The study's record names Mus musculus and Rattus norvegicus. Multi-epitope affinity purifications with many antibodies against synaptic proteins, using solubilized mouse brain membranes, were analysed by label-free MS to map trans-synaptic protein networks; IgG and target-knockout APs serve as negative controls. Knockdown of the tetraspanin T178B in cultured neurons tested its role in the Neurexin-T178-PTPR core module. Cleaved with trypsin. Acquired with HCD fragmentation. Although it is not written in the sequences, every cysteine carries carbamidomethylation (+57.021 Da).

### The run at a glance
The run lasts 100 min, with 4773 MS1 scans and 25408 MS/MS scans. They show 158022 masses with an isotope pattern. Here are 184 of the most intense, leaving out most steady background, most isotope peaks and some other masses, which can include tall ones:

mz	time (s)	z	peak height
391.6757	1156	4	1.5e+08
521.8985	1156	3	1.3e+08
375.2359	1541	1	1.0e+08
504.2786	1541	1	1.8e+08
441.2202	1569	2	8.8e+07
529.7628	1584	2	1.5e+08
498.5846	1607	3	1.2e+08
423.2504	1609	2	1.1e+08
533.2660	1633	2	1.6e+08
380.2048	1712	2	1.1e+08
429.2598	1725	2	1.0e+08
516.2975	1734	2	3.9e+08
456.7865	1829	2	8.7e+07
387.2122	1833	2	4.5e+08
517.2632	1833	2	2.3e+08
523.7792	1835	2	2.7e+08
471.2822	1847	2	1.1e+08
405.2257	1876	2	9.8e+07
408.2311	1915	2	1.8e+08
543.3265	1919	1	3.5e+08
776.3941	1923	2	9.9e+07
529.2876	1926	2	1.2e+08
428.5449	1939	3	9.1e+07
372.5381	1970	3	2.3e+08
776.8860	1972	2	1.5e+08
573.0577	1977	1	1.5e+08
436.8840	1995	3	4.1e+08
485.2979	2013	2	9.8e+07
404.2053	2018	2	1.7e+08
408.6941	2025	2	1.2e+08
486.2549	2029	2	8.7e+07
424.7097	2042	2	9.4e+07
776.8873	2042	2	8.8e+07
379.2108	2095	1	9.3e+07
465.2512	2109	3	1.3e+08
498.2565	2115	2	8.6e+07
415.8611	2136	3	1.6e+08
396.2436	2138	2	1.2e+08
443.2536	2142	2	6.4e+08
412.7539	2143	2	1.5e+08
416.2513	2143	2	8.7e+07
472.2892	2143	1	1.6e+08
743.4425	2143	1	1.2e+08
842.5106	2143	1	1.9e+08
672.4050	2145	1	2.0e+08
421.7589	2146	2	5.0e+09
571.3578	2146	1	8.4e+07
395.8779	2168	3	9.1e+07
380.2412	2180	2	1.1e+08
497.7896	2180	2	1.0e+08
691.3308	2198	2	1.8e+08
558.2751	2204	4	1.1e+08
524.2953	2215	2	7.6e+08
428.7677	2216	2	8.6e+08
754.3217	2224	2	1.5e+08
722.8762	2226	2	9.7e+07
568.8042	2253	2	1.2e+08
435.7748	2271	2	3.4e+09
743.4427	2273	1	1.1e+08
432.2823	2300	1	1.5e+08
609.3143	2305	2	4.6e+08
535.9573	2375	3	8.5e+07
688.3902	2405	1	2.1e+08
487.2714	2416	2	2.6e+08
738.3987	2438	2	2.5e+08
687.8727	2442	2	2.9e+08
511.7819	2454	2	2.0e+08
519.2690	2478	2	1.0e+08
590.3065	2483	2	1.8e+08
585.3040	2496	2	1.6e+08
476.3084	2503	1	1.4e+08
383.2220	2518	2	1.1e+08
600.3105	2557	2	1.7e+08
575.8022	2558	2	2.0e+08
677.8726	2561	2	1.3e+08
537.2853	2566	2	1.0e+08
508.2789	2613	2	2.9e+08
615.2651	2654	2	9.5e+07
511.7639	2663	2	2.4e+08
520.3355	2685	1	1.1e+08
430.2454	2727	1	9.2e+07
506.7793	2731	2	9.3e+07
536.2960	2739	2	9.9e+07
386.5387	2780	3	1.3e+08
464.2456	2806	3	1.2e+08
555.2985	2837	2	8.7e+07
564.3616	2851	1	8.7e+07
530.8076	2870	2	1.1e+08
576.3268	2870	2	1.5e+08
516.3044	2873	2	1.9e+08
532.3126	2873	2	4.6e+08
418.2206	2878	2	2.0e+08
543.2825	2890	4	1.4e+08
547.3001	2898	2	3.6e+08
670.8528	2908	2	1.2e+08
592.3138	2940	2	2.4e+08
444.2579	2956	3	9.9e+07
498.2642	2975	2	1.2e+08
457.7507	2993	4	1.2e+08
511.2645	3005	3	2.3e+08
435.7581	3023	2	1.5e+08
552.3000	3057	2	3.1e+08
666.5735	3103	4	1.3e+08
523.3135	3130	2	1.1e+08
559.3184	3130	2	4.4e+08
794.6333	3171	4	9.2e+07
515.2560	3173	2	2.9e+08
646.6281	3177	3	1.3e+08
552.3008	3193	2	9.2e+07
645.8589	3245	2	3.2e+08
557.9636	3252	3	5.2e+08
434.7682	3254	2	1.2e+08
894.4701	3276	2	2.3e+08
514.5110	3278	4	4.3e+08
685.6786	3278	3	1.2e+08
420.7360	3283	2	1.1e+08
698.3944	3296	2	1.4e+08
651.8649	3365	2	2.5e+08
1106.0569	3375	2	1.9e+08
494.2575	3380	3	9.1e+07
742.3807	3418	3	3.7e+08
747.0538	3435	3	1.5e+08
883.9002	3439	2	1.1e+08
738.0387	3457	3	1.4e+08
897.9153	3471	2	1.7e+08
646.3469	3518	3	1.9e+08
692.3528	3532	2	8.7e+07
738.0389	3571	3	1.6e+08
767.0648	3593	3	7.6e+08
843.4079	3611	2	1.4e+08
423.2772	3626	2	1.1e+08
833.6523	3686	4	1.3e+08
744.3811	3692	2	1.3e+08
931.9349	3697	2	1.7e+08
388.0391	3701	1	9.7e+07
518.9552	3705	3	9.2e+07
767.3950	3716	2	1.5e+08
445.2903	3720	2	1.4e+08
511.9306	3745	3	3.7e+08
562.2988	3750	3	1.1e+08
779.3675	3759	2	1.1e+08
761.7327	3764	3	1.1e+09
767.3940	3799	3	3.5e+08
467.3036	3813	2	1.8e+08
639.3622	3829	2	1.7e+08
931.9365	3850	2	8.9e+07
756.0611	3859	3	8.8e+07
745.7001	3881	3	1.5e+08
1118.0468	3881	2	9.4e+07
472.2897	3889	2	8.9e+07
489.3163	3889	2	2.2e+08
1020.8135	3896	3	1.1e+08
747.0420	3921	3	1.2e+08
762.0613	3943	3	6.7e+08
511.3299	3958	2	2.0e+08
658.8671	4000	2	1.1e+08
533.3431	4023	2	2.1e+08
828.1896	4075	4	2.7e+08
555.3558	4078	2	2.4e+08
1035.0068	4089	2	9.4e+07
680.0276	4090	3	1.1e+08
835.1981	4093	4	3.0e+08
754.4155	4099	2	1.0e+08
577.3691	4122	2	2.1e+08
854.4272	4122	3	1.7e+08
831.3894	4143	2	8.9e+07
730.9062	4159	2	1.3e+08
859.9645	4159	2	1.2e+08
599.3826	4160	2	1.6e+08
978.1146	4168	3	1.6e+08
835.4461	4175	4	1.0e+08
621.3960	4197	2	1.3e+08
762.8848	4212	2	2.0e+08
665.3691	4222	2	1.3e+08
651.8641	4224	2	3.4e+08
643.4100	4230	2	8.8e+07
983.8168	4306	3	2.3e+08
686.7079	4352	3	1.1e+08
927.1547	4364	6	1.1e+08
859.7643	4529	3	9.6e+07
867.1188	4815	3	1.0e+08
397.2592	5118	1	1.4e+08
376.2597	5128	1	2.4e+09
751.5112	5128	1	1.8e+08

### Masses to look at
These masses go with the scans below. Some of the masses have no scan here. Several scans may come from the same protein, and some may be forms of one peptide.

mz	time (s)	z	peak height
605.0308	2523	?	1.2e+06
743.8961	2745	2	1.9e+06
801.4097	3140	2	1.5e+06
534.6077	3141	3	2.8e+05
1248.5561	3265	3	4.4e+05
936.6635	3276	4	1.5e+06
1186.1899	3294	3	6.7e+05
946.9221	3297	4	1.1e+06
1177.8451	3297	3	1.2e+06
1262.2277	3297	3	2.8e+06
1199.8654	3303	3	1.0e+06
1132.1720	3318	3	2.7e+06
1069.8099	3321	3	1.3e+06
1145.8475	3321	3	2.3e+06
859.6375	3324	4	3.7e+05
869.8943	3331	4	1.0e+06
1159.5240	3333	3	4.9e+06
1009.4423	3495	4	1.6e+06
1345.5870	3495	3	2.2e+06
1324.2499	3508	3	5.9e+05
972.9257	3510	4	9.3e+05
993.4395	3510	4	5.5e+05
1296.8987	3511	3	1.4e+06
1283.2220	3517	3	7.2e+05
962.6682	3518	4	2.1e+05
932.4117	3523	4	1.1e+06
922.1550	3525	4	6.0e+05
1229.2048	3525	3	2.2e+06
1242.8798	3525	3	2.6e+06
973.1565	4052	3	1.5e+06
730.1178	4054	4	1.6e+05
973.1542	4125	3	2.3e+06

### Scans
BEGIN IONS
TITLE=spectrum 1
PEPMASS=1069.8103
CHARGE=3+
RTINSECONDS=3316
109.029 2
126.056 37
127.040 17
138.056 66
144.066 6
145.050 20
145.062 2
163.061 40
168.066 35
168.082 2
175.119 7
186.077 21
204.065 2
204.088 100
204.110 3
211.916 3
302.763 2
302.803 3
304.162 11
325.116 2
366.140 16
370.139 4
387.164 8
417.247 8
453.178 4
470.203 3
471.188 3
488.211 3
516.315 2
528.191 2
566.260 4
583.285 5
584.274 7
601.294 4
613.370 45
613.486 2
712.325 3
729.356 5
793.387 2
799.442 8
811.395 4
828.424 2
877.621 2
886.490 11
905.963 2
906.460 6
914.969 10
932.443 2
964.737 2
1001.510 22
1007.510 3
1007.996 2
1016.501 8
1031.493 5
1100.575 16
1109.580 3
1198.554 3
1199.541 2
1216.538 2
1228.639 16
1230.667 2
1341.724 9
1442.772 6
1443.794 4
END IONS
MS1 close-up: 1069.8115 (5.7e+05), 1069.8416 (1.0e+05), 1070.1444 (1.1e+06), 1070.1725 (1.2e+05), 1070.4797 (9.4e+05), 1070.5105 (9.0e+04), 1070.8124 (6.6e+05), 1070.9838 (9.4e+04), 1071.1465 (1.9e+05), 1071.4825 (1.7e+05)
Matched peaks: y1 +R = 175.119; y2 +E = 304.162; y3 +I = 417.247; y4 +V = 516.315; y5 +P = 613.370; y6 +W = 799.442; y7 +S = 886.490; y8 +D = 1001.510; y9 +V = 1100.575; y10 +Q = 1228.639; y11 +L = 1341.724; y12 +T = 1442.772; b2 +SG = 145.062; b5 +GNA = 387.164; b6 +T = 488.211; b7 +L = 601.294; b8 +Q = 729.356; b9 +V = 828.424; b5-NH3 = 370.139; b6-H2O = 470.203; b6-NH3 = 471.188; b7-H2O = 583.285; b7-NH3 = 584.274; b8-NH3 = 712.325; b9-NH3 = 811.395; b12-H2O = 1198.554; b12-NH3 = 1199.541; HexNAc fragment oxonium = 138.056; HexNAc fragment oxonium = 144.066; HexNAc-2H2O oxonium = 168.066; HexNAc-H2O oxonium = 186.077; HexNAc oxonium = 204.088; HexHexNAc oxonium = 366.140; Hex2HexNAc oxonium = 528.191; Y0²⁺ = 914.969; Y1²⁺ = 1016.501
Best match: SGGN(HexNAc2Hex6)ATLQVDSWPVIER
Conf.: 90%

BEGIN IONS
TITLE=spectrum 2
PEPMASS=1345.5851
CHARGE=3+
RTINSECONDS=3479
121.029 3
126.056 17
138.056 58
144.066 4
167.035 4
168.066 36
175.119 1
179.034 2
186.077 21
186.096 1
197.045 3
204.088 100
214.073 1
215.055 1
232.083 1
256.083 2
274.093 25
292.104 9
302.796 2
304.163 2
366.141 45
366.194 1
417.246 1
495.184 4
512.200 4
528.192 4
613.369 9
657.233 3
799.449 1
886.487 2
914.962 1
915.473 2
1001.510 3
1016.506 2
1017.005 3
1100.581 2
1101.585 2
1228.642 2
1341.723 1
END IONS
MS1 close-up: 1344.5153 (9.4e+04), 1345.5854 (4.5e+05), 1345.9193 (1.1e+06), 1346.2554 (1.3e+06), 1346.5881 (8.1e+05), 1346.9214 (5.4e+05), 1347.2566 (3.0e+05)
Matched peaks: y1 +R = 175.119; y2 +E = 304.163; y3 +I = 417.246; y5 +PV = 613.369; y6 +W = 799.449; y7 +S = 886.487; y8 +D = 1001.510; y9 +V = 1100.581; y10 +Q = 1228.642; y11 +L = 1341.723; HexNAc fragment oxonium = 138.056; HexNAc fragment oxonium = 144.066; HexNAc-2H2O oxonium = 168.066; HexNAc-H2O oxonium = 186.077; HexNAc oxonium = 204.088; NeuAc-H2O oxonium = 274.093; NeuAc oxonium = 292.104; HexHexNAc oxonium = 366.141; HexHexNAcFuc oxonium = 512.200; Hex2HexNAc oxonium = 528.192; HexHexNAcNeuAc oxonium = 657.233; Y0²⁺ = 914.962; Y1²⁺ = 1016.506; Y1²⁺ 13C = 1017.005; y9 13C = 1101.585
Best match: SGGNATLQVDSWPVIER carrying about 2206 Da of N-glycan of unsettled composition
Conf.: 90%

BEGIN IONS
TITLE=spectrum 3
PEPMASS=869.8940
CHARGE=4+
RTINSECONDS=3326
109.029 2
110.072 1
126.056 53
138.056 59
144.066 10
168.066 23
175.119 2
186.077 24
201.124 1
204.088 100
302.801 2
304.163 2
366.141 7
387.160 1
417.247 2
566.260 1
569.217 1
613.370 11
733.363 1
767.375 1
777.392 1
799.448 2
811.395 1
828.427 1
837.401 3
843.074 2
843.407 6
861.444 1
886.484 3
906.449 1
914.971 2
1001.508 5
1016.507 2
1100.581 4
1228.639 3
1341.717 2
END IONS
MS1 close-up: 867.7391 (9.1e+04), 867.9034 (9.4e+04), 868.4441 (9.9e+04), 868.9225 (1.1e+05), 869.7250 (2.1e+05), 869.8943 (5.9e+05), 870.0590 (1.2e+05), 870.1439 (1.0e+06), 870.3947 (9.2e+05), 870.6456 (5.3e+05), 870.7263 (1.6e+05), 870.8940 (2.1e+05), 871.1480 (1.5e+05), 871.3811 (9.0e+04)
Matched peaks: y1 +R = 175.119; y2 +E = 304.163; y3 +I = 417.247; y5 +PV = 613.370; y6 +W = 799.448; y7 +S = 886.484; y8 +D = 1001.508; y9 +V = 1100.581; y10 +Q = 1228.639; y11 +L = 1341.717; b5 = 387.160; b9 = 828.427; b9-NH3 = 811.395; HexNAc fragment oxonium = 138.056; HexNAc fragment oxonium = 144.066; HexNAc-2H2O oxonium = 168.066; HexNAc-H2O oxonium = 186.077; HexNAc oxonium = 204.088; HexHexNAc oxonium = 366.141; Y0²⁺ = 914.971; Y1²⁺ = 1016.507
Best match: SGGNATLQVDSWPVIER plus an N-glycan near 1648 Da; its composition is open
Conf.: 90%

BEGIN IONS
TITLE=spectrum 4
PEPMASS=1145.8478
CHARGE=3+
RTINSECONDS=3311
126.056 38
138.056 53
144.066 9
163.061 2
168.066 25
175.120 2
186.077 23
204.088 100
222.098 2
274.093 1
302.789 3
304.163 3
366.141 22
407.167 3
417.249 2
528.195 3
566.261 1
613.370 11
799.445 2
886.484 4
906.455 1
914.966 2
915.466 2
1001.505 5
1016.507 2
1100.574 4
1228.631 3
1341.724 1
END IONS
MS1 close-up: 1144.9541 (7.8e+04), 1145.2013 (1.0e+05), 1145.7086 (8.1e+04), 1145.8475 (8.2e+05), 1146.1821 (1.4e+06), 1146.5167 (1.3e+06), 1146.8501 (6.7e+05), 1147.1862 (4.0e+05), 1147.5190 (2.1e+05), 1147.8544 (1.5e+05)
Matched peaks: y1 +R = 175.120; y2 +E = 304.163; y3 +I = 417.249; y5 +PV = 613.370; y6 +W = 799.445; y7 +S = 886.484; y8 +D = 1001.505; y9 +V = 1100.574; y10 +Q = 1228.631; y11 +L = 1341.724; HexNAc fragment oxonium = 138.056; HexNAc fragment oxonium = 144.066; HexNAc-2H2O oxonium = 168.066; HexNAc-H2O oxonium = 186.077; HexNAc oxonium = 204.088; HexHexNAc oxonium = 366.141; Hex2HexNAc oxonium = 528.195; Y0²⁺ = 914.966; Y1²⁺ = 1016.507; Y0²⁺ 13C = 915.466
Best match: SGGNATLQVDSWPVIER with an N-glycan of about 1607 Da, composition not settled
Conf.: 90%

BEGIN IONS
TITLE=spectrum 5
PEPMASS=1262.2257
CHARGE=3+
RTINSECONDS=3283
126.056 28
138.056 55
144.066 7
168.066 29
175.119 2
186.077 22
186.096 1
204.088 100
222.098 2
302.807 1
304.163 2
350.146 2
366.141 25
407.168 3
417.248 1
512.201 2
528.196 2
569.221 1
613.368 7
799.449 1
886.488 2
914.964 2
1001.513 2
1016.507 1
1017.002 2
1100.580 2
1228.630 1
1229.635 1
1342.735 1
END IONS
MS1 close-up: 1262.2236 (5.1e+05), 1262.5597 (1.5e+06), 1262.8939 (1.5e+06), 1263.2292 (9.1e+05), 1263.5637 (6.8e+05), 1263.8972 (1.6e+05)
Matched peaks: y1 +R = 175.119; y2 +E = 304.163; y3 +I = 417.248; y5 +PV = 613.368; y6 +W = 799.449; y7 +S = 886.488; y8 +D = 1001.513; y9 +V = 1100.580; y10 +Q = 1228.630; HexNAc fragment oxonium = 138.056; HexNAc fragment oxonium = 144.066; HexNAc-2H2O oxonium = 168.066; HexNAc-H2O oxonium = 186.077; HexNAc oxonium = 204.088; HexHexNAc oxonium = 366.141; HexHexNAcFuc oxonium = 512.201; Hex2HexNAc oxonium = 528.196; Y0²⁺ = 914.964; Y1²⁺ = 1016.507; Y1²⁺ 13C = 1017.002; y10 13C = 1229.635
Best match: SGGNATLQVDSWPVIER with an N-glycan of about 1956 Da, composition not settled
Conf.: 90%

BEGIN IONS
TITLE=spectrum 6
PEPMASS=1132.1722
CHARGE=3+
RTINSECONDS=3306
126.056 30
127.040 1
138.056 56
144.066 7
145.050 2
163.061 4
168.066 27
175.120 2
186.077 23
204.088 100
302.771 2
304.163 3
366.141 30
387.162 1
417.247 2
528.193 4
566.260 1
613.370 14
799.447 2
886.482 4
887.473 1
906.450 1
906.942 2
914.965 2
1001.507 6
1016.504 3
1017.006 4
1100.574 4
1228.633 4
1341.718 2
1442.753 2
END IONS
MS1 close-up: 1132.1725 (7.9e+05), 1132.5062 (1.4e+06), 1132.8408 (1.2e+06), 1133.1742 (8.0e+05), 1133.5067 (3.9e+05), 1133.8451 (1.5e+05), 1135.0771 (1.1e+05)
Matched peaks: y1 +R = 175.120; y2 +E = 304.163; y3 +I = 417.247; y5 +PV = 613.370; y6 +W = 799.447; y7 +S = 886.482; y8 +D = 1001.507; y9 +V = 1100.574; y10 +Q = 1228.633; y11 +L = 1341.718; y12 +T = 1442.753; b5 = 387.162; HexNAc fragment oxonium = 138.056; HexNAc fragment oxonium = 144.066; HexNAc-2H2O oxonium = 168.066; HexNAc-H2O oxonium = 186.077; HexNAc oxonium = 204.088; HexHexNAc oxonium = 366.141; Hex2HexNAc oxonium = 528.193; Y0²⁺ = 914.965; Y1²⁺ = 1016.504; Y1²⁺ 13C = 1017.006
Best match: SGGNATLQVDSWPVIER with an N-glycan of about 1566 Da, composition not settled
Conf.: 90%

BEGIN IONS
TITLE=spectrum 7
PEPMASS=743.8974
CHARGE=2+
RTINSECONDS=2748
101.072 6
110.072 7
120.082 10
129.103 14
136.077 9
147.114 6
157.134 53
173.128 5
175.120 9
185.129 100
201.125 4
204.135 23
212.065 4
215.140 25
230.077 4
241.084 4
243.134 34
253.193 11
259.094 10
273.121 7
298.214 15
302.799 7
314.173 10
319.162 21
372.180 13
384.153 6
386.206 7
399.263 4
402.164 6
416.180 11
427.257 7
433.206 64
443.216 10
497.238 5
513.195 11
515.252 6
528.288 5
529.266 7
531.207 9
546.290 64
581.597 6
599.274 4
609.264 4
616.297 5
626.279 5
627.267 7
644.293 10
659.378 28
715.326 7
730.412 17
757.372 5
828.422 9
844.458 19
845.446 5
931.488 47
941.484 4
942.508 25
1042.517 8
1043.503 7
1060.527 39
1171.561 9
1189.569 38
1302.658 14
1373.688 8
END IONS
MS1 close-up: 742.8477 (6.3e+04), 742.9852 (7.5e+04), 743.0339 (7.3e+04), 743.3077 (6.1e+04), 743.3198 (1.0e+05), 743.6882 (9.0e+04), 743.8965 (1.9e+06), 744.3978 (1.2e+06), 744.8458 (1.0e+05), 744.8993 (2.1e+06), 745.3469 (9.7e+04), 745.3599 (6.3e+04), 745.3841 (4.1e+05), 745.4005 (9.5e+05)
Matched peaks: y1 +K = 147.114; y2 +G = 204.135; y3 +D = 319.162; y4 +N = 433.206; y5 +I = 546.290; y6 +I = 659.378; y7 +A = 730.412; y8 +N = 844.458; y9 +S = 931.488; y10 +E = 1060.527; y11 +E = 1189.569; y12 +I = 1302.658; y13 +A = 1373.688; b2 +IA = 185.129; b3 +I = 298.214; b4 +E = 427.257; b7 +ESN = 757.372; b8 +A = 828.422; b9 +I = 941.484; y1-H2O = 129.103; y4-NH3 = 416.180; y5-H2O = 528.288; y5-NH3 = 529.266; y10-H2O = 1042.517; y10-NH3 = 1043.503; y11-H2O = 1171.561; a2 = 157.134; a4 = 399.263; internal IE-CO = 215.140; internal ND = 230.077; internal EE-H2O = 241.084; internal IE = 243.134; internal EE = 259.094; internal SNA = 273.121; internal AIE = 314.173; internal IEE = 372.180; internal SNAI = 386.206; internal ESNA = 402.164; internal AIEE = 443.216
Best match: IAIEESNAIINDGK
Conf.: 99%

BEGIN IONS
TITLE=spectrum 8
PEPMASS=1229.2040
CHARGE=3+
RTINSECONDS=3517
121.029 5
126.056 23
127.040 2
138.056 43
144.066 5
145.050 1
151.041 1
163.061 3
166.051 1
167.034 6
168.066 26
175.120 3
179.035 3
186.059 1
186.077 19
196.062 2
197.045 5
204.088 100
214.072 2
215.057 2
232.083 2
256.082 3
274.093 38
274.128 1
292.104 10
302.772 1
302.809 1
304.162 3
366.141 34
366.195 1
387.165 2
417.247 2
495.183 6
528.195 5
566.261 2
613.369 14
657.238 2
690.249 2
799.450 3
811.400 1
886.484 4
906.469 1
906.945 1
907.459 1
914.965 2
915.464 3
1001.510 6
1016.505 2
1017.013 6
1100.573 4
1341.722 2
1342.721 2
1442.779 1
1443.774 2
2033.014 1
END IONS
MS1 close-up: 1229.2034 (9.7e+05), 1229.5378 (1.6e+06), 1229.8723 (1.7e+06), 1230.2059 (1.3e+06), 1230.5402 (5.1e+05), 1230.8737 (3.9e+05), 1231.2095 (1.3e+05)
Matched peaks: y1 +R = 175.120; y2 +E = 304.162; y3 +I = 417.247; y5 +PV = 613.369; y6 +W = 799.450; y7 +S = 886.484; y8 +D = 1001.510; y9 +V = 1100.573; y11 +LQ = 1341.722; y12 +T = 1442.779; b5 = 387.165; b9-NH3 = 811.400; HexNAc fragment oxonium = 138.056; HexNAc fragment oxonium = 144.066; HexNAc-2H2O oxonium = 168.066; HexNAc-H2O oxonium = 186.077; HexNAc oxonium = 204.088; NeuAc-H2O oxonium = 274.093; NeuAc oxonium = 292.104; HexHexNAc oxonium = 366.141; Hex2HexNAc oxonium = 528.195; HexHexNAcNeuAc oxonium = 657.238; Y0²⁺ = 914.965; Y1²⁺ = 1016.505; Y0²⁺ 13C = 915.464; y11 13C = 1342.721; y12 13C = 1443.774
Best match: SGGNATLQVDSWPVIER carrying about 1857 Da of N-glycan of unsettled composition
Conf.: 90%

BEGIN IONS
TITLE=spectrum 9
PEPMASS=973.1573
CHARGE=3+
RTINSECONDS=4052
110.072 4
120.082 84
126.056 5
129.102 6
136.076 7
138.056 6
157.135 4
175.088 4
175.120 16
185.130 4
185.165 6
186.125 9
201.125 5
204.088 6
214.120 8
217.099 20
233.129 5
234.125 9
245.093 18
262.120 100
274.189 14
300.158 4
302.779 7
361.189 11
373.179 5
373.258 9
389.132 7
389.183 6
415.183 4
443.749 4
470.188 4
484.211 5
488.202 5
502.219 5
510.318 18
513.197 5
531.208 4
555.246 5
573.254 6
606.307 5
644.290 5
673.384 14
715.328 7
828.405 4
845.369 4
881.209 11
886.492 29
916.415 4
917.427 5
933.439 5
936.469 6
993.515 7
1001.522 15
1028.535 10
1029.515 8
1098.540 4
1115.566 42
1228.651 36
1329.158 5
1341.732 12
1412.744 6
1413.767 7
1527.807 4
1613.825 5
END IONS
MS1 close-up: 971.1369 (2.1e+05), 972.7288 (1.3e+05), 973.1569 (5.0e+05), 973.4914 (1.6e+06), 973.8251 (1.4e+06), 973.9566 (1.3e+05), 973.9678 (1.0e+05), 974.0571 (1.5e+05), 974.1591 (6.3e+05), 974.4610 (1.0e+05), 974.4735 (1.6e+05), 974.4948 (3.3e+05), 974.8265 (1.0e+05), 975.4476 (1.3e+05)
Matched peaks: y1 +R = 175.120; y2 +V = 274.189; y3 +V = 373.258; y4 +H = 510.318; y5 +Y = 673.384; y7 +GK(fo) = 886.492; y7²⁺ = 443.749; y8 +D = 1001.522; y9 +N = 1115.566; y10 +I = 1228.651; y11 +I = 1341.732; y16²⁺ = 936.469; y18²⁺ +AI = 1028.535; b2 +FN = 262.120; b3 +V = 361.189; b9 = 933.439; y9-NH3 = 1098.540; b2-NH3 = 245.093; b8-NH3 = 845.369; b9-NH3 = 916.415; a2 = 234.125; internal IA-CO = 157.135; internal IA = 185.130; internal NV-CO = 186.125; internal NV = 214.120; internal DIA = 300.158; internal GTDD = 389.132; internal DDIA = 415.183; immonium H = 110.072; immonium F = 120.082; immonium Y = 136.076
Best match: FNVGTDDIAIEESNAIINDGK(fo)YHVVR
Conf.: 90%

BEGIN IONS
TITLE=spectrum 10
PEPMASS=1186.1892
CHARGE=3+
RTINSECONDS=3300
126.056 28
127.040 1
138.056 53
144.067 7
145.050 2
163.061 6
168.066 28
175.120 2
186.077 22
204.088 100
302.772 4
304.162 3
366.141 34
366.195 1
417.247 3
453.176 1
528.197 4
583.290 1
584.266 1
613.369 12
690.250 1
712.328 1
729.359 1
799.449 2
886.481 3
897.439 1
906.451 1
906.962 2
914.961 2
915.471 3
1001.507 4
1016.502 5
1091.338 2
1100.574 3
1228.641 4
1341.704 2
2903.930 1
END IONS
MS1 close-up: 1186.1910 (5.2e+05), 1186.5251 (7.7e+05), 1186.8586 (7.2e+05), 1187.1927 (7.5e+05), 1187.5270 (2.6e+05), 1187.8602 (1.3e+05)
Matched peaks: y1 +R = 175.120; y2 +E = 304.162; y3 +I = 417.247; y5 +PV = 613.369; y6 +W = 799.449; y7 +S = 886.481; y8 +D = 1001.507; y9 +V = 1100.574; y10 +Q = 1228.641; b8 = 729.359; b7-H2O = 583.290; b7-NH3 = 584.266; b8-NH3 = 712.328; HexNAc fragment oxonium = 138.056; HexNAc fragment oxonium = 144.067; HexNAc-2H2O oxonium = 168.066; HexNAc-H2O oxonium = 186.077; HexNAc oxonium = 204.088; HexHexNAc oxonium = 366.141; Hex2HexNAc oxonium = 528.197; Y0²⁺ = 914.961; Y1²⁺ = 1016.502
Best match: SGGNATLQVDSWPVIER carrying about 1728 Da of N-glycan of unsettled composition
Conf.: 90%

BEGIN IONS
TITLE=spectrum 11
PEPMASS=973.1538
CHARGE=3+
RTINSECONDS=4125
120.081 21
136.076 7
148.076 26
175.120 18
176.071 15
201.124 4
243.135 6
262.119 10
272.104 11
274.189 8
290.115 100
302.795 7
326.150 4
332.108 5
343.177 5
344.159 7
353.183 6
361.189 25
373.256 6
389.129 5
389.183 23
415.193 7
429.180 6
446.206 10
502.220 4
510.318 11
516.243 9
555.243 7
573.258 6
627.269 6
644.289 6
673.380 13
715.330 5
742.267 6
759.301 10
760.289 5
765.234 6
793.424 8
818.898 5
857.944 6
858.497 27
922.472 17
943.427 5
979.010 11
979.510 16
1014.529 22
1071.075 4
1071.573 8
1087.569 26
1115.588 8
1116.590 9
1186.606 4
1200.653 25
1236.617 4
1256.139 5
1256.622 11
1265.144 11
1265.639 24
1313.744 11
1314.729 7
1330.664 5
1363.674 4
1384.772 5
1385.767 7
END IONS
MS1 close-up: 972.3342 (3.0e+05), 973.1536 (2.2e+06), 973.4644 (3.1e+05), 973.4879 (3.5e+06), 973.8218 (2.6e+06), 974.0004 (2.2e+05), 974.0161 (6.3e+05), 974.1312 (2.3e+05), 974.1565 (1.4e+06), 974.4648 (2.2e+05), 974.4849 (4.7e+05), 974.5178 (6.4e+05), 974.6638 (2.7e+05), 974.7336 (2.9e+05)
Same precursor as scan 9. A modification may sit on another residue here, which would move the fragments between the two sites. The peaks in common include scan 9's y1, y2, y3, y4 and y5.
Matched peaks: y1 +R = 175.120; y2 +V = 274.189; y3 +V = 373.256; y4 +H = 510.318; y5 +Y = 673.380; y7 +GK = 858.497; y9 +ND = 1087.569; y10 +I = 1200.653; y11 +I = 1313.744; y12 +A = 1384.772; y14²⁺ +SN = 793.424; y15²⁺ +E = 857.944; y16²⁺ +E = 922.472; y17²⁺ +I = 979.010; y18²⁺ +A = 1014.529; y19²⁺ +I = 1071.075; y22²⁺ +TDD = 1236.617; y23²⁺ +G = 1265.144; b1 +(fo)-F = 176.071; b2 +N = 290.115; b3 +V = 389.183; b4 +G = 446.206; y23-H2O²⁺ = 1256.139; y23-NH3²⁺ = 1256.622; b2-H2O = 272.104; b4-NH3 = 429.180; b7-H2O = 759.301; b7-NH3 = 760.289; b9-H2O = 943.427; a1 = 148.076; a2 = 262.119; a3 = 361.189; internal IE = 243.135; internal TDD = 332.108; internal GTDD = 389.129; internal NDGK = 415.193; immonium F = 120.081; immonium Y = 136.076; y17²⁺ 13C = 979.510; y19²⁺ 13C = 1071.573; y23²⁺ 13C = 1265.639; y12 13C = 1385.767
Best match: (fo)-FNVGTDDIAIEESNAIINDGKYHVVR
Conf.: 85%

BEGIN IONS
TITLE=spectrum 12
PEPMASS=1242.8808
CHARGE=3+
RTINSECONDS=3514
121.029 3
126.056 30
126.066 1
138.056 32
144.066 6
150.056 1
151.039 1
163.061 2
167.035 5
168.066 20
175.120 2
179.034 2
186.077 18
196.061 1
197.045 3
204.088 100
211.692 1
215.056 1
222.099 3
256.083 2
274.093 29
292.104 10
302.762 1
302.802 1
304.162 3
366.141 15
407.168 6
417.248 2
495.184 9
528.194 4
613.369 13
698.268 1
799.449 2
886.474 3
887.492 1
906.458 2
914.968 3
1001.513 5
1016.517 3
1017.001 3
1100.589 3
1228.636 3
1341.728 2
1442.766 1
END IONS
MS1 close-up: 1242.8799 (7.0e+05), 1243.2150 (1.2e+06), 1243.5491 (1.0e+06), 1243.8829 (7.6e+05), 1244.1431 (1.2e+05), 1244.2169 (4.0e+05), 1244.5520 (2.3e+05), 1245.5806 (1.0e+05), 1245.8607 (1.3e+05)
Matched peaks: y1 +R = 175.120; y2 +E = 304.162; y3 +I = 417.248; y5 +PV = 613.369; y6 +W = 799.449; y7 +S = 886.474; y8 +D = 1001.513; y10 +QV = 1228.636; y11 +L = 1341.728; y12 +T = 1442.766; HexNAc fragment oxonium = 138.056; HexNAc fragment oxonium = 144.066; HexNAc-2H2O oxonium = 168.066; HexNAc-H2O oxonium = 186.077; HexNAc oxonium = 204.088; NeuAc-H2O oxonium = 274.093; NeuAc oxonium = 292.104; HexHexNAc oxonium = 366.141; Hex2HexNAc oxonium = 528.194; Y0²⁺ = 914.968; Y1²⁺ = 1016.517
Best match: SGGNATLQVDSWPVIER plus an N-glycan near 1898 Da; its composition is open
Conf.: 90%

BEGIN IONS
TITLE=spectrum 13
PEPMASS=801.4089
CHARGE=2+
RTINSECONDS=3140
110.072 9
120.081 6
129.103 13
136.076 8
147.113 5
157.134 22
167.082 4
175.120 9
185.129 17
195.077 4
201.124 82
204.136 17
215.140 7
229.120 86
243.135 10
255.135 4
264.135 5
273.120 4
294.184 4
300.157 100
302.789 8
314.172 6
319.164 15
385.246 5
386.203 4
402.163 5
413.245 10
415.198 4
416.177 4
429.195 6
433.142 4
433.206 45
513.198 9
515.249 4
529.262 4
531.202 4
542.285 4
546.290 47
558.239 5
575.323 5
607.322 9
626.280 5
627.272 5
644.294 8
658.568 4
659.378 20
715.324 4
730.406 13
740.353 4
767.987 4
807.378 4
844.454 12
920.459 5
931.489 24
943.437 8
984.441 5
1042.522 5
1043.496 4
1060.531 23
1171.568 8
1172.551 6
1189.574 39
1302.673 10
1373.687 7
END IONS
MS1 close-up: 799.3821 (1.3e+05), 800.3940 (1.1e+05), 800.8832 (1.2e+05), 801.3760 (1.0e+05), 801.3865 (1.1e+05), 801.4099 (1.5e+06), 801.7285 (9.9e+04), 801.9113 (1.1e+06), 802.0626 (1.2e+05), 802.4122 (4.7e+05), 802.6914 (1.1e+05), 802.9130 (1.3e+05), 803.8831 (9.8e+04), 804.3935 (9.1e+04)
Relative to scan 7, this peptide measures about 115.02 Da heavier. Recurring here: scan 7's y6, y7, y8, y9, y10, y11, y12 and y13. Shifted by that mass: scan 7's b2 to 300.157 (b3 here), b3 to 413.245 (b4 here), b4 to 542.285 (b5 here), b8 to 943.437 (b9 here).
Matched peaks: y1 +K = 147.113; y2 +G = 204.136; y3 +D = 319.164; y4 +N = 433.206; y5 +I = 546.290; y6 +I = 659.378; y7 +A = 730.406; y8 +N = 844.454; y9 +S = 931.489; y10 +E = 1060.531; y11 +E = 1189.574; y12 +I = 1302.673; y13 +A = 1373.687; b2 +DI = 229.120; b3 +A = 300.157; b4 +I = 413.245; b5 +E = 542.285; b9 = 943.437; y1-H2O = 129.103; y4-H2O = 415.198; y4-NH3 = 416.177; y5-NH3 = 529.262; y10-H2O = 1042.522; y10-NH3 = 1043.496; y11-H2O = 1171.568; y11-NH3 = 1172.551; b7-H2O = 740.353; a2 = 201.124; a4 = 385.246; internal IA-CO = 157.134; internal IA = 185.129; internal IE-CO = 215.140; internal IE = 243.135; internal SNA = 273.120; internal AIE = 314.172; internal SNAI = 386.203; internal ESNA = 402.163
Best match: DIAIEESNAIINDGK
Conf.: 99%

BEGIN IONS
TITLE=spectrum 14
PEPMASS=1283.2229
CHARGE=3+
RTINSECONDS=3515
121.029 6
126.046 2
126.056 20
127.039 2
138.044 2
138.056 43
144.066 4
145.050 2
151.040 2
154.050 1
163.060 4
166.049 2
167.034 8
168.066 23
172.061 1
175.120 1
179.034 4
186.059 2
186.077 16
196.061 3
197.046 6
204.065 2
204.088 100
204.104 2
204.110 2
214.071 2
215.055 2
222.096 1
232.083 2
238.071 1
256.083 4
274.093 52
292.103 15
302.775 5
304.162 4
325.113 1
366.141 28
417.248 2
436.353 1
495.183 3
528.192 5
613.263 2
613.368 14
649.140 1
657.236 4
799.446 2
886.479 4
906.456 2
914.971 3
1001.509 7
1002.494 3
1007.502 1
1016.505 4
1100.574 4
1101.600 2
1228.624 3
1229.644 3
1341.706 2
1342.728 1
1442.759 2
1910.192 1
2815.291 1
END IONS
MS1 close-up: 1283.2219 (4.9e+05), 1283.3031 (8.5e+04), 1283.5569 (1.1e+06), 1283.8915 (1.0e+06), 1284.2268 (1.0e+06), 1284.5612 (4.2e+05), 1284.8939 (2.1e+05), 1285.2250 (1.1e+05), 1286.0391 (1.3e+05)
Matched peaks: y1 +R = 175.120; y2 +E = 304.162; y3 +I = 417.248; y5 +PV = 613.368; y6 +W = 799.446; y7 +S = 886.479; y8 +D = 1001.509; y9 +V = 1100.574; y10 +Q = 1228.624; y11 +L = 1341.706; y12 +T = 1442.759; HexNAc fragment oxonium = 138.056; HexNAc fragment oxonium = 144.066; HexNAc-2H2O oxonium = 168.066; HexNAc-H2O oxonium = 186.077; HexNAc oxonium = 204.088; NeuAc-H2O oxonium = 274.093; NeuAc oxonium = 292.103; HexHexNAc oxonium = 366.141; Hex2HexNAc oxonium = 528.192; HexHexNAcNeuAc oxonium = 657.236; Y0²⁺ = 914.971; Y1²⁺ = 1016.505
Best match: SGGNATLQVDSWPVIER plus an N-glycan near 2019 Da; its composition is open
Conf.: 90%

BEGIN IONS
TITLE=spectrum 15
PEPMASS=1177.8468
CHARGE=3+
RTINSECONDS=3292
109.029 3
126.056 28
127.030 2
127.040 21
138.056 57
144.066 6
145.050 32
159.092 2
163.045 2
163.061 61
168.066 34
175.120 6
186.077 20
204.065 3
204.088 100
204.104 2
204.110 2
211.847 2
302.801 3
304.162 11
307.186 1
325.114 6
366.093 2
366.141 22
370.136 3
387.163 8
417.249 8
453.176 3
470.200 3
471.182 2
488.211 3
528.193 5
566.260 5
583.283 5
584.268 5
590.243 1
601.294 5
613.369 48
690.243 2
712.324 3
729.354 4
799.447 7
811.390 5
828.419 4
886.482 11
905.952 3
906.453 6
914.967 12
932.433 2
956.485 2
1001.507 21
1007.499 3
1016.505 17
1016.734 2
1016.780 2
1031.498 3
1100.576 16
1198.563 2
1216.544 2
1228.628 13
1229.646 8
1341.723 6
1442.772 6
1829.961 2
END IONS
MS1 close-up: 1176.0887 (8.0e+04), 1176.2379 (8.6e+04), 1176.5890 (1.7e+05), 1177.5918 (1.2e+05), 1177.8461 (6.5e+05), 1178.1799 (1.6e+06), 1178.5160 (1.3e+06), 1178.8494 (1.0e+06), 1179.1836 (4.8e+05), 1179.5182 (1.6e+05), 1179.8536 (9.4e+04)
Matched peaks: y1 +R = 175.120; y2 +E = 304.162; y3 +I = 417.249; y5 +PV = 613.369; y5²⁺ = 307.186; y6 +W = 799.447; y7 +S = 886.482; y8 +D = 1001.507; y9 +V = 1100.576; y10 +Q = 1228.628; y11 +L = 1341.723; y12 +T = 1442.772; b5 = 387.163; b6 +T = 488.211; b7 +L = 601.294; b8 +Q = 729.354; b9 +V = 828.419; b5-NH3 = 370.136; b6-H2O = 470.200; b6-NH3 = 471.182; b7-H2O = 583.283; b7-NH3 = 584.268; b8-NH3 = 712.324; b9-NH3 = 811.390; b12-H2O = 1198.563; HexNAc fragment oxonium = 138.056; HexNAc fragment oxonium = 144.066; HexNAc-2H2O oxonium = 168.066; HexNAc-H2O oxonium = 186.077; HexNAc oxonium = 204.088; HexHexNAc oxonium = 366.141; Hex2HexNAc oxonium = 528.193; Y0²⁺ = 914.967; Y1²⁺ = 1016.505; immonium W = 159.092
Best match: SGGNATLQVDSWPVIER with an N-glycan of about 1703 Da, composition not settled
Conf.: 90%

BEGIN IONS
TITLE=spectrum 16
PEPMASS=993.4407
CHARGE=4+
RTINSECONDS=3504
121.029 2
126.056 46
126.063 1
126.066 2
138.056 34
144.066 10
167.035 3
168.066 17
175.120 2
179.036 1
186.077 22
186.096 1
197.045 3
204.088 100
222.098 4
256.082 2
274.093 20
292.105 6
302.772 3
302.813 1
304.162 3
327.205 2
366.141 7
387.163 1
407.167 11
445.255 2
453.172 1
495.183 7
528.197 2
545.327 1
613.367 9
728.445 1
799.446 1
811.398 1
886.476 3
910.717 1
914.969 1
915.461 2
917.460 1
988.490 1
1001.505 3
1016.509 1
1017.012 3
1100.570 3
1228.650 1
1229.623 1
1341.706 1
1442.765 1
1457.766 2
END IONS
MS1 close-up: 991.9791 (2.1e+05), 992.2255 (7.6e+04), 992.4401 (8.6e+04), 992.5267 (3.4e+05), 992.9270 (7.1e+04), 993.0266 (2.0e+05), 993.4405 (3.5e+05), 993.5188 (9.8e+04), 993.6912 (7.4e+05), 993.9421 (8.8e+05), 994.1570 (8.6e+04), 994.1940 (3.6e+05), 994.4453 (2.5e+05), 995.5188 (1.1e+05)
Matched peaks: y1 +R = 175.120; y2 +E = 304.162; y5 +PVI = 613.367; y6 +W = 799.446; y7 +S = 886.476; y8 +D = 1001.505; y9 +V = 1100.570; y11 +LQ = 1341.706; y12 +T = 1442.765; b5 = 387.163; b9-NH3 = 811.398; HexNAc fragment oxonium = 138.056; HexNAc fragment oxonium = 144.066; HexNAc-2H2O oxonium = 168.066; HexNAc-H2O oxonium = 186.077; HexNAc oxonium = 204.088; NeuAc-H2O oxonium = 274.093; NeuAc oxonium = 292.105; HexHexNAc oxonium = 366.141; Hex2HexNAc oxonium = 528.197; Y0²⁺ = 914.969; Y1²⁺ = 1016.509; Y1²⁺ 13C = 1017.012
Best match: SGGNATLQVDSWPVIER plus an N-glycan near 2142 Da; its composition is open
Conf.: 90%

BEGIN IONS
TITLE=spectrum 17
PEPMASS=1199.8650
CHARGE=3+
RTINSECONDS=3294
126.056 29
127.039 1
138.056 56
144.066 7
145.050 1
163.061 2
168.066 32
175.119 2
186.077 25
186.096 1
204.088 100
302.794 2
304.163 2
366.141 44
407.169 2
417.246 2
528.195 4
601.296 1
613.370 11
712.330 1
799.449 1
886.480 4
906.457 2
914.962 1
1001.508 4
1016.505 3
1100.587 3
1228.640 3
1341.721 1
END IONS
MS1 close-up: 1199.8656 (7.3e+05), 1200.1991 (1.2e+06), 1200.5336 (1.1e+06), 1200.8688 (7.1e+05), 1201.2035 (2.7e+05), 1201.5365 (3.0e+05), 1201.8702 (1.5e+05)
Matched peaks: y1 +R = 175.119; y2 +E = 304.163; y3 +I = 417.246; y5 +PV = 613.370; y6 +W = 799.449; y7 +S = 886.480; y8 +D = 1001.508; y9 +V = 1100.587; y10 +Q = 1228.640; y11 +L = 1341.721; b7 = 601.296; b8-NH3 = 712.330; HexNAc fragment oxonium = 138.056; HexNAc fragment oxonium = 144.066; HexNAc-2H2O oxonium = 168.066; HexNAc-H2O oxonium = 186.077; HexNAc oxonium = 204.088; HexHexNAc oxonium = 366.141; Hex2HexNAc oxonium = 528.195; Y0²⁺ = 914.962; Y1²⁺ = 1016.505
Best match: SGGNATLQVDSWPVIER carrying about 1769 Da of N-glycan of unsettled composition
Conf.: 90%

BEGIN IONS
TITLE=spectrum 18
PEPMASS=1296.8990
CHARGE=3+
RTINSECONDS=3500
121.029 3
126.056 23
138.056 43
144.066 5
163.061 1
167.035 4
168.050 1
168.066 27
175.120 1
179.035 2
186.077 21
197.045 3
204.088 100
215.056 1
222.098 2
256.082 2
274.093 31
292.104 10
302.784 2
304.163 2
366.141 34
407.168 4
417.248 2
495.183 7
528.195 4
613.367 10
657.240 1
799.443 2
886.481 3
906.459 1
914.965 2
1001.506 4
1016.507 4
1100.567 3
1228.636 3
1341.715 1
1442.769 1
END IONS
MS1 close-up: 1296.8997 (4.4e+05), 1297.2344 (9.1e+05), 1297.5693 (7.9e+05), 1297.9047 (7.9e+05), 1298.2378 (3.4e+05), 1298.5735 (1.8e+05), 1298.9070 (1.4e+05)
Matched peaks: y1 +R = 175.120; y2 +E = 304.163; y3 +I = 417.248; y5 +PV = 613.367; y6 +W = 799.443; y7 +S = 886.481; y8 +D = 1001.506; y9 +V = 1100.567; y10 +Q = 1228.636; y11 +L = 1341.715; y12 +T = 1442.769; HexNAc fragment oxonium = 138.056; HexNAc fragment oxonium = 144.066; HexNAc-2H2O oxonium = 168.066; HexNAc-H2O oxonium = 186.077; HexNAc oxonium = 204.088; NeuAc-H2O oxonium = 274.093; NeuAc oxonium = 292.104; HexHexNAc oxonium = 366.141; Hex2HexNAc oxonium = 528.195; HexHexNAcNeuAc oxonium = 657.240; Y0²⁺ = 914.965; Y1²⁺ = 1016.507
Best match: SGGNATLQVDSWPVIER plus an N-glycan near 2060 Da; its composition is open
Conf.: 90%

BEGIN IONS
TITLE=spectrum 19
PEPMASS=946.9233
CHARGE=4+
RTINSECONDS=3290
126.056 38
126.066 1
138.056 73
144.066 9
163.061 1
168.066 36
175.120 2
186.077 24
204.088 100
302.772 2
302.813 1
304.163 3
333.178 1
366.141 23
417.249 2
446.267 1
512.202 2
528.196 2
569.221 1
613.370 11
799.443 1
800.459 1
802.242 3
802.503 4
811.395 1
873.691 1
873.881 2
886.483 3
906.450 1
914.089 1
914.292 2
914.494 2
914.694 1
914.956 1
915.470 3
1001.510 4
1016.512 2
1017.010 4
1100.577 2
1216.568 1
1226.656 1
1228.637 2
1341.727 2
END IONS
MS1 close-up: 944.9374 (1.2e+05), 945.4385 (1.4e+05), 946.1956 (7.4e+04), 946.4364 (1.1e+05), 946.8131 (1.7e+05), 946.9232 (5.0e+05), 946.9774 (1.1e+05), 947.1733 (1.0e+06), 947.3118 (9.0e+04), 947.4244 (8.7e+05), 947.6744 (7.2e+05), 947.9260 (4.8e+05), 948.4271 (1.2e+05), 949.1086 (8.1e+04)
Matched peaks: nothing assigned
Best match: unassigned

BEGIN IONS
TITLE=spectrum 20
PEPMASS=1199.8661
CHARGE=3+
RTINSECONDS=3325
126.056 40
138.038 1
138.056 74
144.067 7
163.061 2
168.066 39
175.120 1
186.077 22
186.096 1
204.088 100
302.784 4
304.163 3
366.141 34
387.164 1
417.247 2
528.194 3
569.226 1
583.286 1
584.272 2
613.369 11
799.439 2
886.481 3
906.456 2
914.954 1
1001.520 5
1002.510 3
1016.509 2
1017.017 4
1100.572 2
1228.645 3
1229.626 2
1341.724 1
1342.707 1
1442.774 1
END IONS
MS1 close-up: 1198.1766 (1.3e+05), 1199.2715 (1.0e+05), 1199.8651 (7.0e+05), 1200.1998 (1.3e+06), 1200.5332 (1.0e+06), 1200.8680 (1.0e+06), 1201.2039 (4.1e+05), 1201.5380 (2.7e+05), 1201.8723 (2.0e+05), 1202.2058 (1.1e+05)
Matched peaks: nothing assigned
Best match: no peptide assigned

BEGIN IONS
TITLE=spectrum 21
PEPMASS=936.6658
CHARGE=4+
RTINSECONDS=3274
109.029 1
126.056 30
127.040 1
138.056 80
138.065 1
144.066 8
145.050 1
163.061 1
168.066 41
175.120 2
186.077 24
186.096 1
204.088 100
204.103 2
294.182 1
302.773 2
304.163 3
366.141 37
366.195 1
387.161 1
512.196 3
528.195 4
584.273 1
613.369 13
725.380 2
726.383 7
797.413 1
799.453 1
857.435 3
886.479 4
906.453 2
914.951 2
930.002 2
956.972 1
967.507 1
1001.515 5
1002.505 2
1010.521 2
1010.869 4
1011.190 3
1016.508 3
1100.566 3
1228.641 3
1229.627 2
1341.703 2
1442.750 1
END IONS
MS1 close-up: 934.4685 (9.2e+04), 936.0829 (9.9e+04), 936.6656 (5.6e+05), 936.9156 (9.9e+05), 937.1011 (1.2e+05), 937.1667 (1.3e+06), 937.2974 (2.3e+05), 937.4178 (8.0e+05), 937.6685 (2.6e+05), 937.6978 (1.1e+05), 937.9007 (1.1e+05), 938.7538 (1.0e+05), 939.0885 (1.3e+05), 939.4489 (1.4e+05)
Matched peaks: y1 +R = 175.120; y2 +E = 304.163; y5 +PVI = 613.369; y6 +W = 799.453; y7 +S = 886.479; y8 +D = 1001.515; y9 +V = 1100.566; y10 +Q = 1228.641; y11 +L = 1341.703; y12 +T = 1442.750; b5 = 387.161; b7-NH3 = 584.273; HexNAc fragment oxonium = 138.056; HexNAc fragment oxonium = 144.066; HexNAc-2H2O oxonium = 168.066; HexNAc-H2O oxonium = 186.077; HexNAc oxonium = 204.088; HexHexNAc oxonium = 366.141; HexHexNAcFuc oxonium = 512.196; Hex2HexNAc oxonium = 528.195; Y0²⁺ = 914.951; Y1²⁺ = 1016.508
Best match: SGGNATLQVDSWPVIER with an N-glycan of about 1915 Da, composition not settled
Conf.: 90%

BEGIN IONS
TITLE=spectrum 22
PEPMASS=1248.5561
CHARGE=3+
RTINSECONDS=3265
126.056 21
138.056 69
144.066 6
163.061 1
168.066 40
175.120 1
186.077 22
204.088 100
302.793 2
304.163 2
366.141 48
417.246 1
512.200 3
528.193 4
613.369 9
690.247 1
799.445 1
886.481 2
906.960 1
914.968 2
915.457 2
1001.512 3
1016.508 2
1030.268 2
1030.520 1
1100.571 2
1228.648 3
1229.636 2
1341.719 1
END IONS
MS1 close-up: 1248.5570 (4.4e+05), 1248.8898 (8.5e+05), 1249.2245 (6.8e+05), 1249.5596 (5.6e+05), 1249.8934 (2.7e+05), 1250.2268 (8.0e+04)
Matched peaks: y1 +R = 175.120; y2 +E = 304.163; y3 +I = 417.246; y5 +PV = 613.369; y6 +W = 799.445; y7 +S = 886.481; y8 +D = 1001.512; y9 +V = 1100.571; y10 +Q = 1228.648; y11 +L = 1341.719; HexNAc fragment oxonium = 138.056; HexNAc fragment oxonium = 144.066; HexNAc-2H2O oxonium = 168.066; HexNAc-H2O oxonium = 186.077; HexNAc oxonium = 204.088; HexHexNAc oxonium = 366.141; HexHexNAcFuc oxonium = 512.200; Hex2HexNAc oxonium = 528.193; Y0²⁺ = 914.968; Y1²⁺ = 1016.508
Best match: SGGNATLQVDSWPVIER carrying about 1915 Da of N-glycan of unsettled composition
Conf.: 90%

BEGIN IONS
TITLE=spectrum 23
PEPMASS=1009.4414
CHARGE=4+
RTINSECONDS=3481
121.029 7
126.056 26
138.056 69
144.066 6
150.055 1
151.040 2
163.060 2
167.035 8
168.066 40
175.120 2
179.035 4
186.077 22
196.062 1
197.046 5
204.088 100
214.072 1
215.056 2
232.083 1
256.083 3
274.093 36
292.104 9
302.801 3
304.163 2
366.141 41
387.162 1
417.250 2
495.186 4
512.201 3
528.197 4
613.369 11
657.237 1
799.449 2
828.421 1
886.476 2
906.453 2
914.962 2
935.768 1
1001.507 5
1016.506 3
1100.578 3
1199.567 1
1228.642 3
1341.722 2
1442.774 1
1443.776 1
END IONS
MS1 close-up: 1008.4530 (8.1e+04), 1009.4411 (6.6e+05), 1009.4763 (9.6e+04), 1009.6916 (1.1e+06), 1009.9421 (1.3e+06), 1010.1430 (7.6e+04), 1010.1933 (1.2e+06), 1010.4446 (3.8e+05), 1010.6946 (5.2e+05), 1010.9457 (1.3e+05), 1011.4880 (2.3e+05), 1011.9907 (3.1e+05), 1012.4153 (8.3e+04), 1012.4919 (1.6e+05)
Matched peaks: y1 +R = 175.120; y2 +E = 304.163; y3 +I = 417.250; y5 +PV = 613.369; y6 +W = 799.449; y7 +S = 886.476; y8 +D = 1001.507; y9 +V = 1100.578; y10 +Q = 1228.642; y11 +L = 1341.722; y12 +T = 1442.774; b5 = 387.162; b9 = 828.421; HexNAc fragment oxonium = 138.056; HexNAc fragment oxonium = 144.066; HexNAc-2H2O oxonium = 168.066; HexNAc-H2O oxonium = 186.077; HexNAc oxonium = 204.088; NeuAc-H2O oxonium = 274.093; NeuAc oxonium = 292.104; HexHexNAc oxonium = 366.141; HexHexNAcFuc oxonium = 512.201; Hex2HexNAc oxonium = 528.197; HexHexNAcNeuAc oxonium = 657.237; Y0²⁺ = 914.962; Y1²⁺ = 1016.506; y12 13C = 1443.776
Best match: SGGNATLQVDSWPVIER with an N-glycan of about 2206 Da, composition not settled
Conf.: 90%

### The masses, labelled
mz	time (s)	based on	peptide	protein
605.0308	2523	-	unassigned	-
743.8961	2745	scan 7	IAIEESNAIINDGK	Nrxn1
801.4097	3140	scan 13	DIAIEESNAIINDGK	Nrxn1
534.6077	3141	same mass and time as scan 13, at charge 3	DIAIEESNAIINDGK	Nrxn1
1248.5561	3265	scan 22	SGGNATLQVDSWPVIER plus an N-glycan near 1915 Da; its composition is open	Nrxn1
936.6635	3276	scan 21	SGGNATLQVDSWPVIER carrying about 1915 Da of N-glycan of unsettled composition	Nrxn1
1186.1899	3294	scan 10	SGGNATLQVDSWPVIER plus an N-glycan near 1728 Da; its composition is open	Nrxn1
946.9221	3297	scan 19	unassigned	-
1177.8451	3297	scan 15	SGGNATLQVDSWPVIER plus an N-glycan near 1703 Da; its composition is open	Nrxn1
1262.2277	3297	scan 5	SGGNATLQVDSWPVIER carrying about 1956 Da of N-glycan of unsettled composition	Nrxn1
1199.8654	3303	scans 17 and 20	SGGNATLQVDSWPVIER with an N-glycan of about 1769 Da, composition not settled	Nrxn1
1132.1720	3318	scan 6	SGGNATLQVDSWPVIER plus an N-glycan near 1566 Da; its composition is open	Nrxn1
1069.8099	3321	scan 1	SGGN(HexNAc2Hex6)ATLQVDSWPVIER	Nrxn1
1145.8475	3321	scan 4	SGGNATLQVDSWPVIER plus an N-glycan near 1607 Da; its composition is open	Nrxn1
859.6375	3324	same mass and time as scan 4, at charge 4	SGGNATLQVDSWPVIER, glycosylated (about 1607 Da of glycan, composition uncertain)	Nrxn1
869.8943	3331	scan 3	SGGNATLQVDSWPVIER carrying about 1648 Da of N-glycan of unsettled composition	Nrxn1
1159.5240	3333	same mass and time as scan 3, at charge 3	SGGNATLQVDSWPVIER with an N-glycan of about 1648 Da, composition not settled	Nrxn1
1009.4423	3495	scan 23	SGGNATLQVDSWPVIER with an N-glycan of about 2206 Da, composition not settled	Nrxn1
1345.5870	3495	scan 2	SGGNATLQVDSWPVIER with an N-glycan of about 2206 Da, composition not settled	Nrxn1
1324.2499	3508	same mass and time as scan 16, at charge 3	SGGNATLQVDSWPVIER plus an N-glycan near 2142 Da; its composition is open	Nrxn1
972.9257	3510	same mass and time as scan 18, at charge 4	SGGNATLQVDSWPVIER with an N-glycan of about 2060 Da, composition not settled	Nrxn1
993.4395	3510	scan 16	SGGNATLQVDSWPVIER carrying about 2142 Da of N-glycan of unsettled composition	Nrxn1
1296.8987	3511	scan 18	SGGNATLQVDSWPVIER plus an N-glycan near 2060 Da; its composition is open	Nrxn1
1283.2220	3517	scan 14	SGGNATLQVDSWPVIER with an N-glycan of about 2019 Da, composition not settled	Nrxn1
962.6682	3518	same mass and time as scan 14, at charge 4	SGGNATLQVDSWPVIER with an N-glycan of about 2019 Da, composition not settled	Nrxn1
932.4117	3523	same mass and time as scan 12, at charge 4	SGGNATLQVDSWPVIER with an N-glycan of about 1898 Da, composition not settled	Nrxn1
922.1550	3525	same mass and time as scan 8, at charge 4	SGGNATLQVDSWPVIER with an N-glycan of about 1857 Da, composition not settled	Nrxn1
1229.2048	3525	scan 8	SGGNATLQVDSWPVIER plus an N-glycan near 1857 Da; its composition is open	Nrxn1
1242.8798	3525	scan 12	SGGNATLQVDSWPVIER with an N-glycan of about 1898 Da, composition not settled	Nrxn1
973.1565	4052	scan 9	FNVGTDDIAIEESNAIINDGK(fo)YHVVR	Nrxn1
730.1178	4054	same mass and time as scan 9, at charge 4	FNVGTDDIAIEESNAIINDGK(fo)YHVVR	Nrxn1
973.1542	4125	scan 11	(fo)-FNVGTDDIAIEESNAIINDGKYHVVR	Nrxn1

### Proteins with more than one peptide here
- Scans 1, 2, 3, 4, 5, 6, 7, 8, 9, 10, 11, 12, 13, 14, 15, 16, 17, 18, 21, 22 and 23: 4 peptides of Neurexin-1 (Nrxn1, Q63372, Rattus norvegicus). These scans cover residues 1214-1239 and 1243-1259 of its 1530 residues.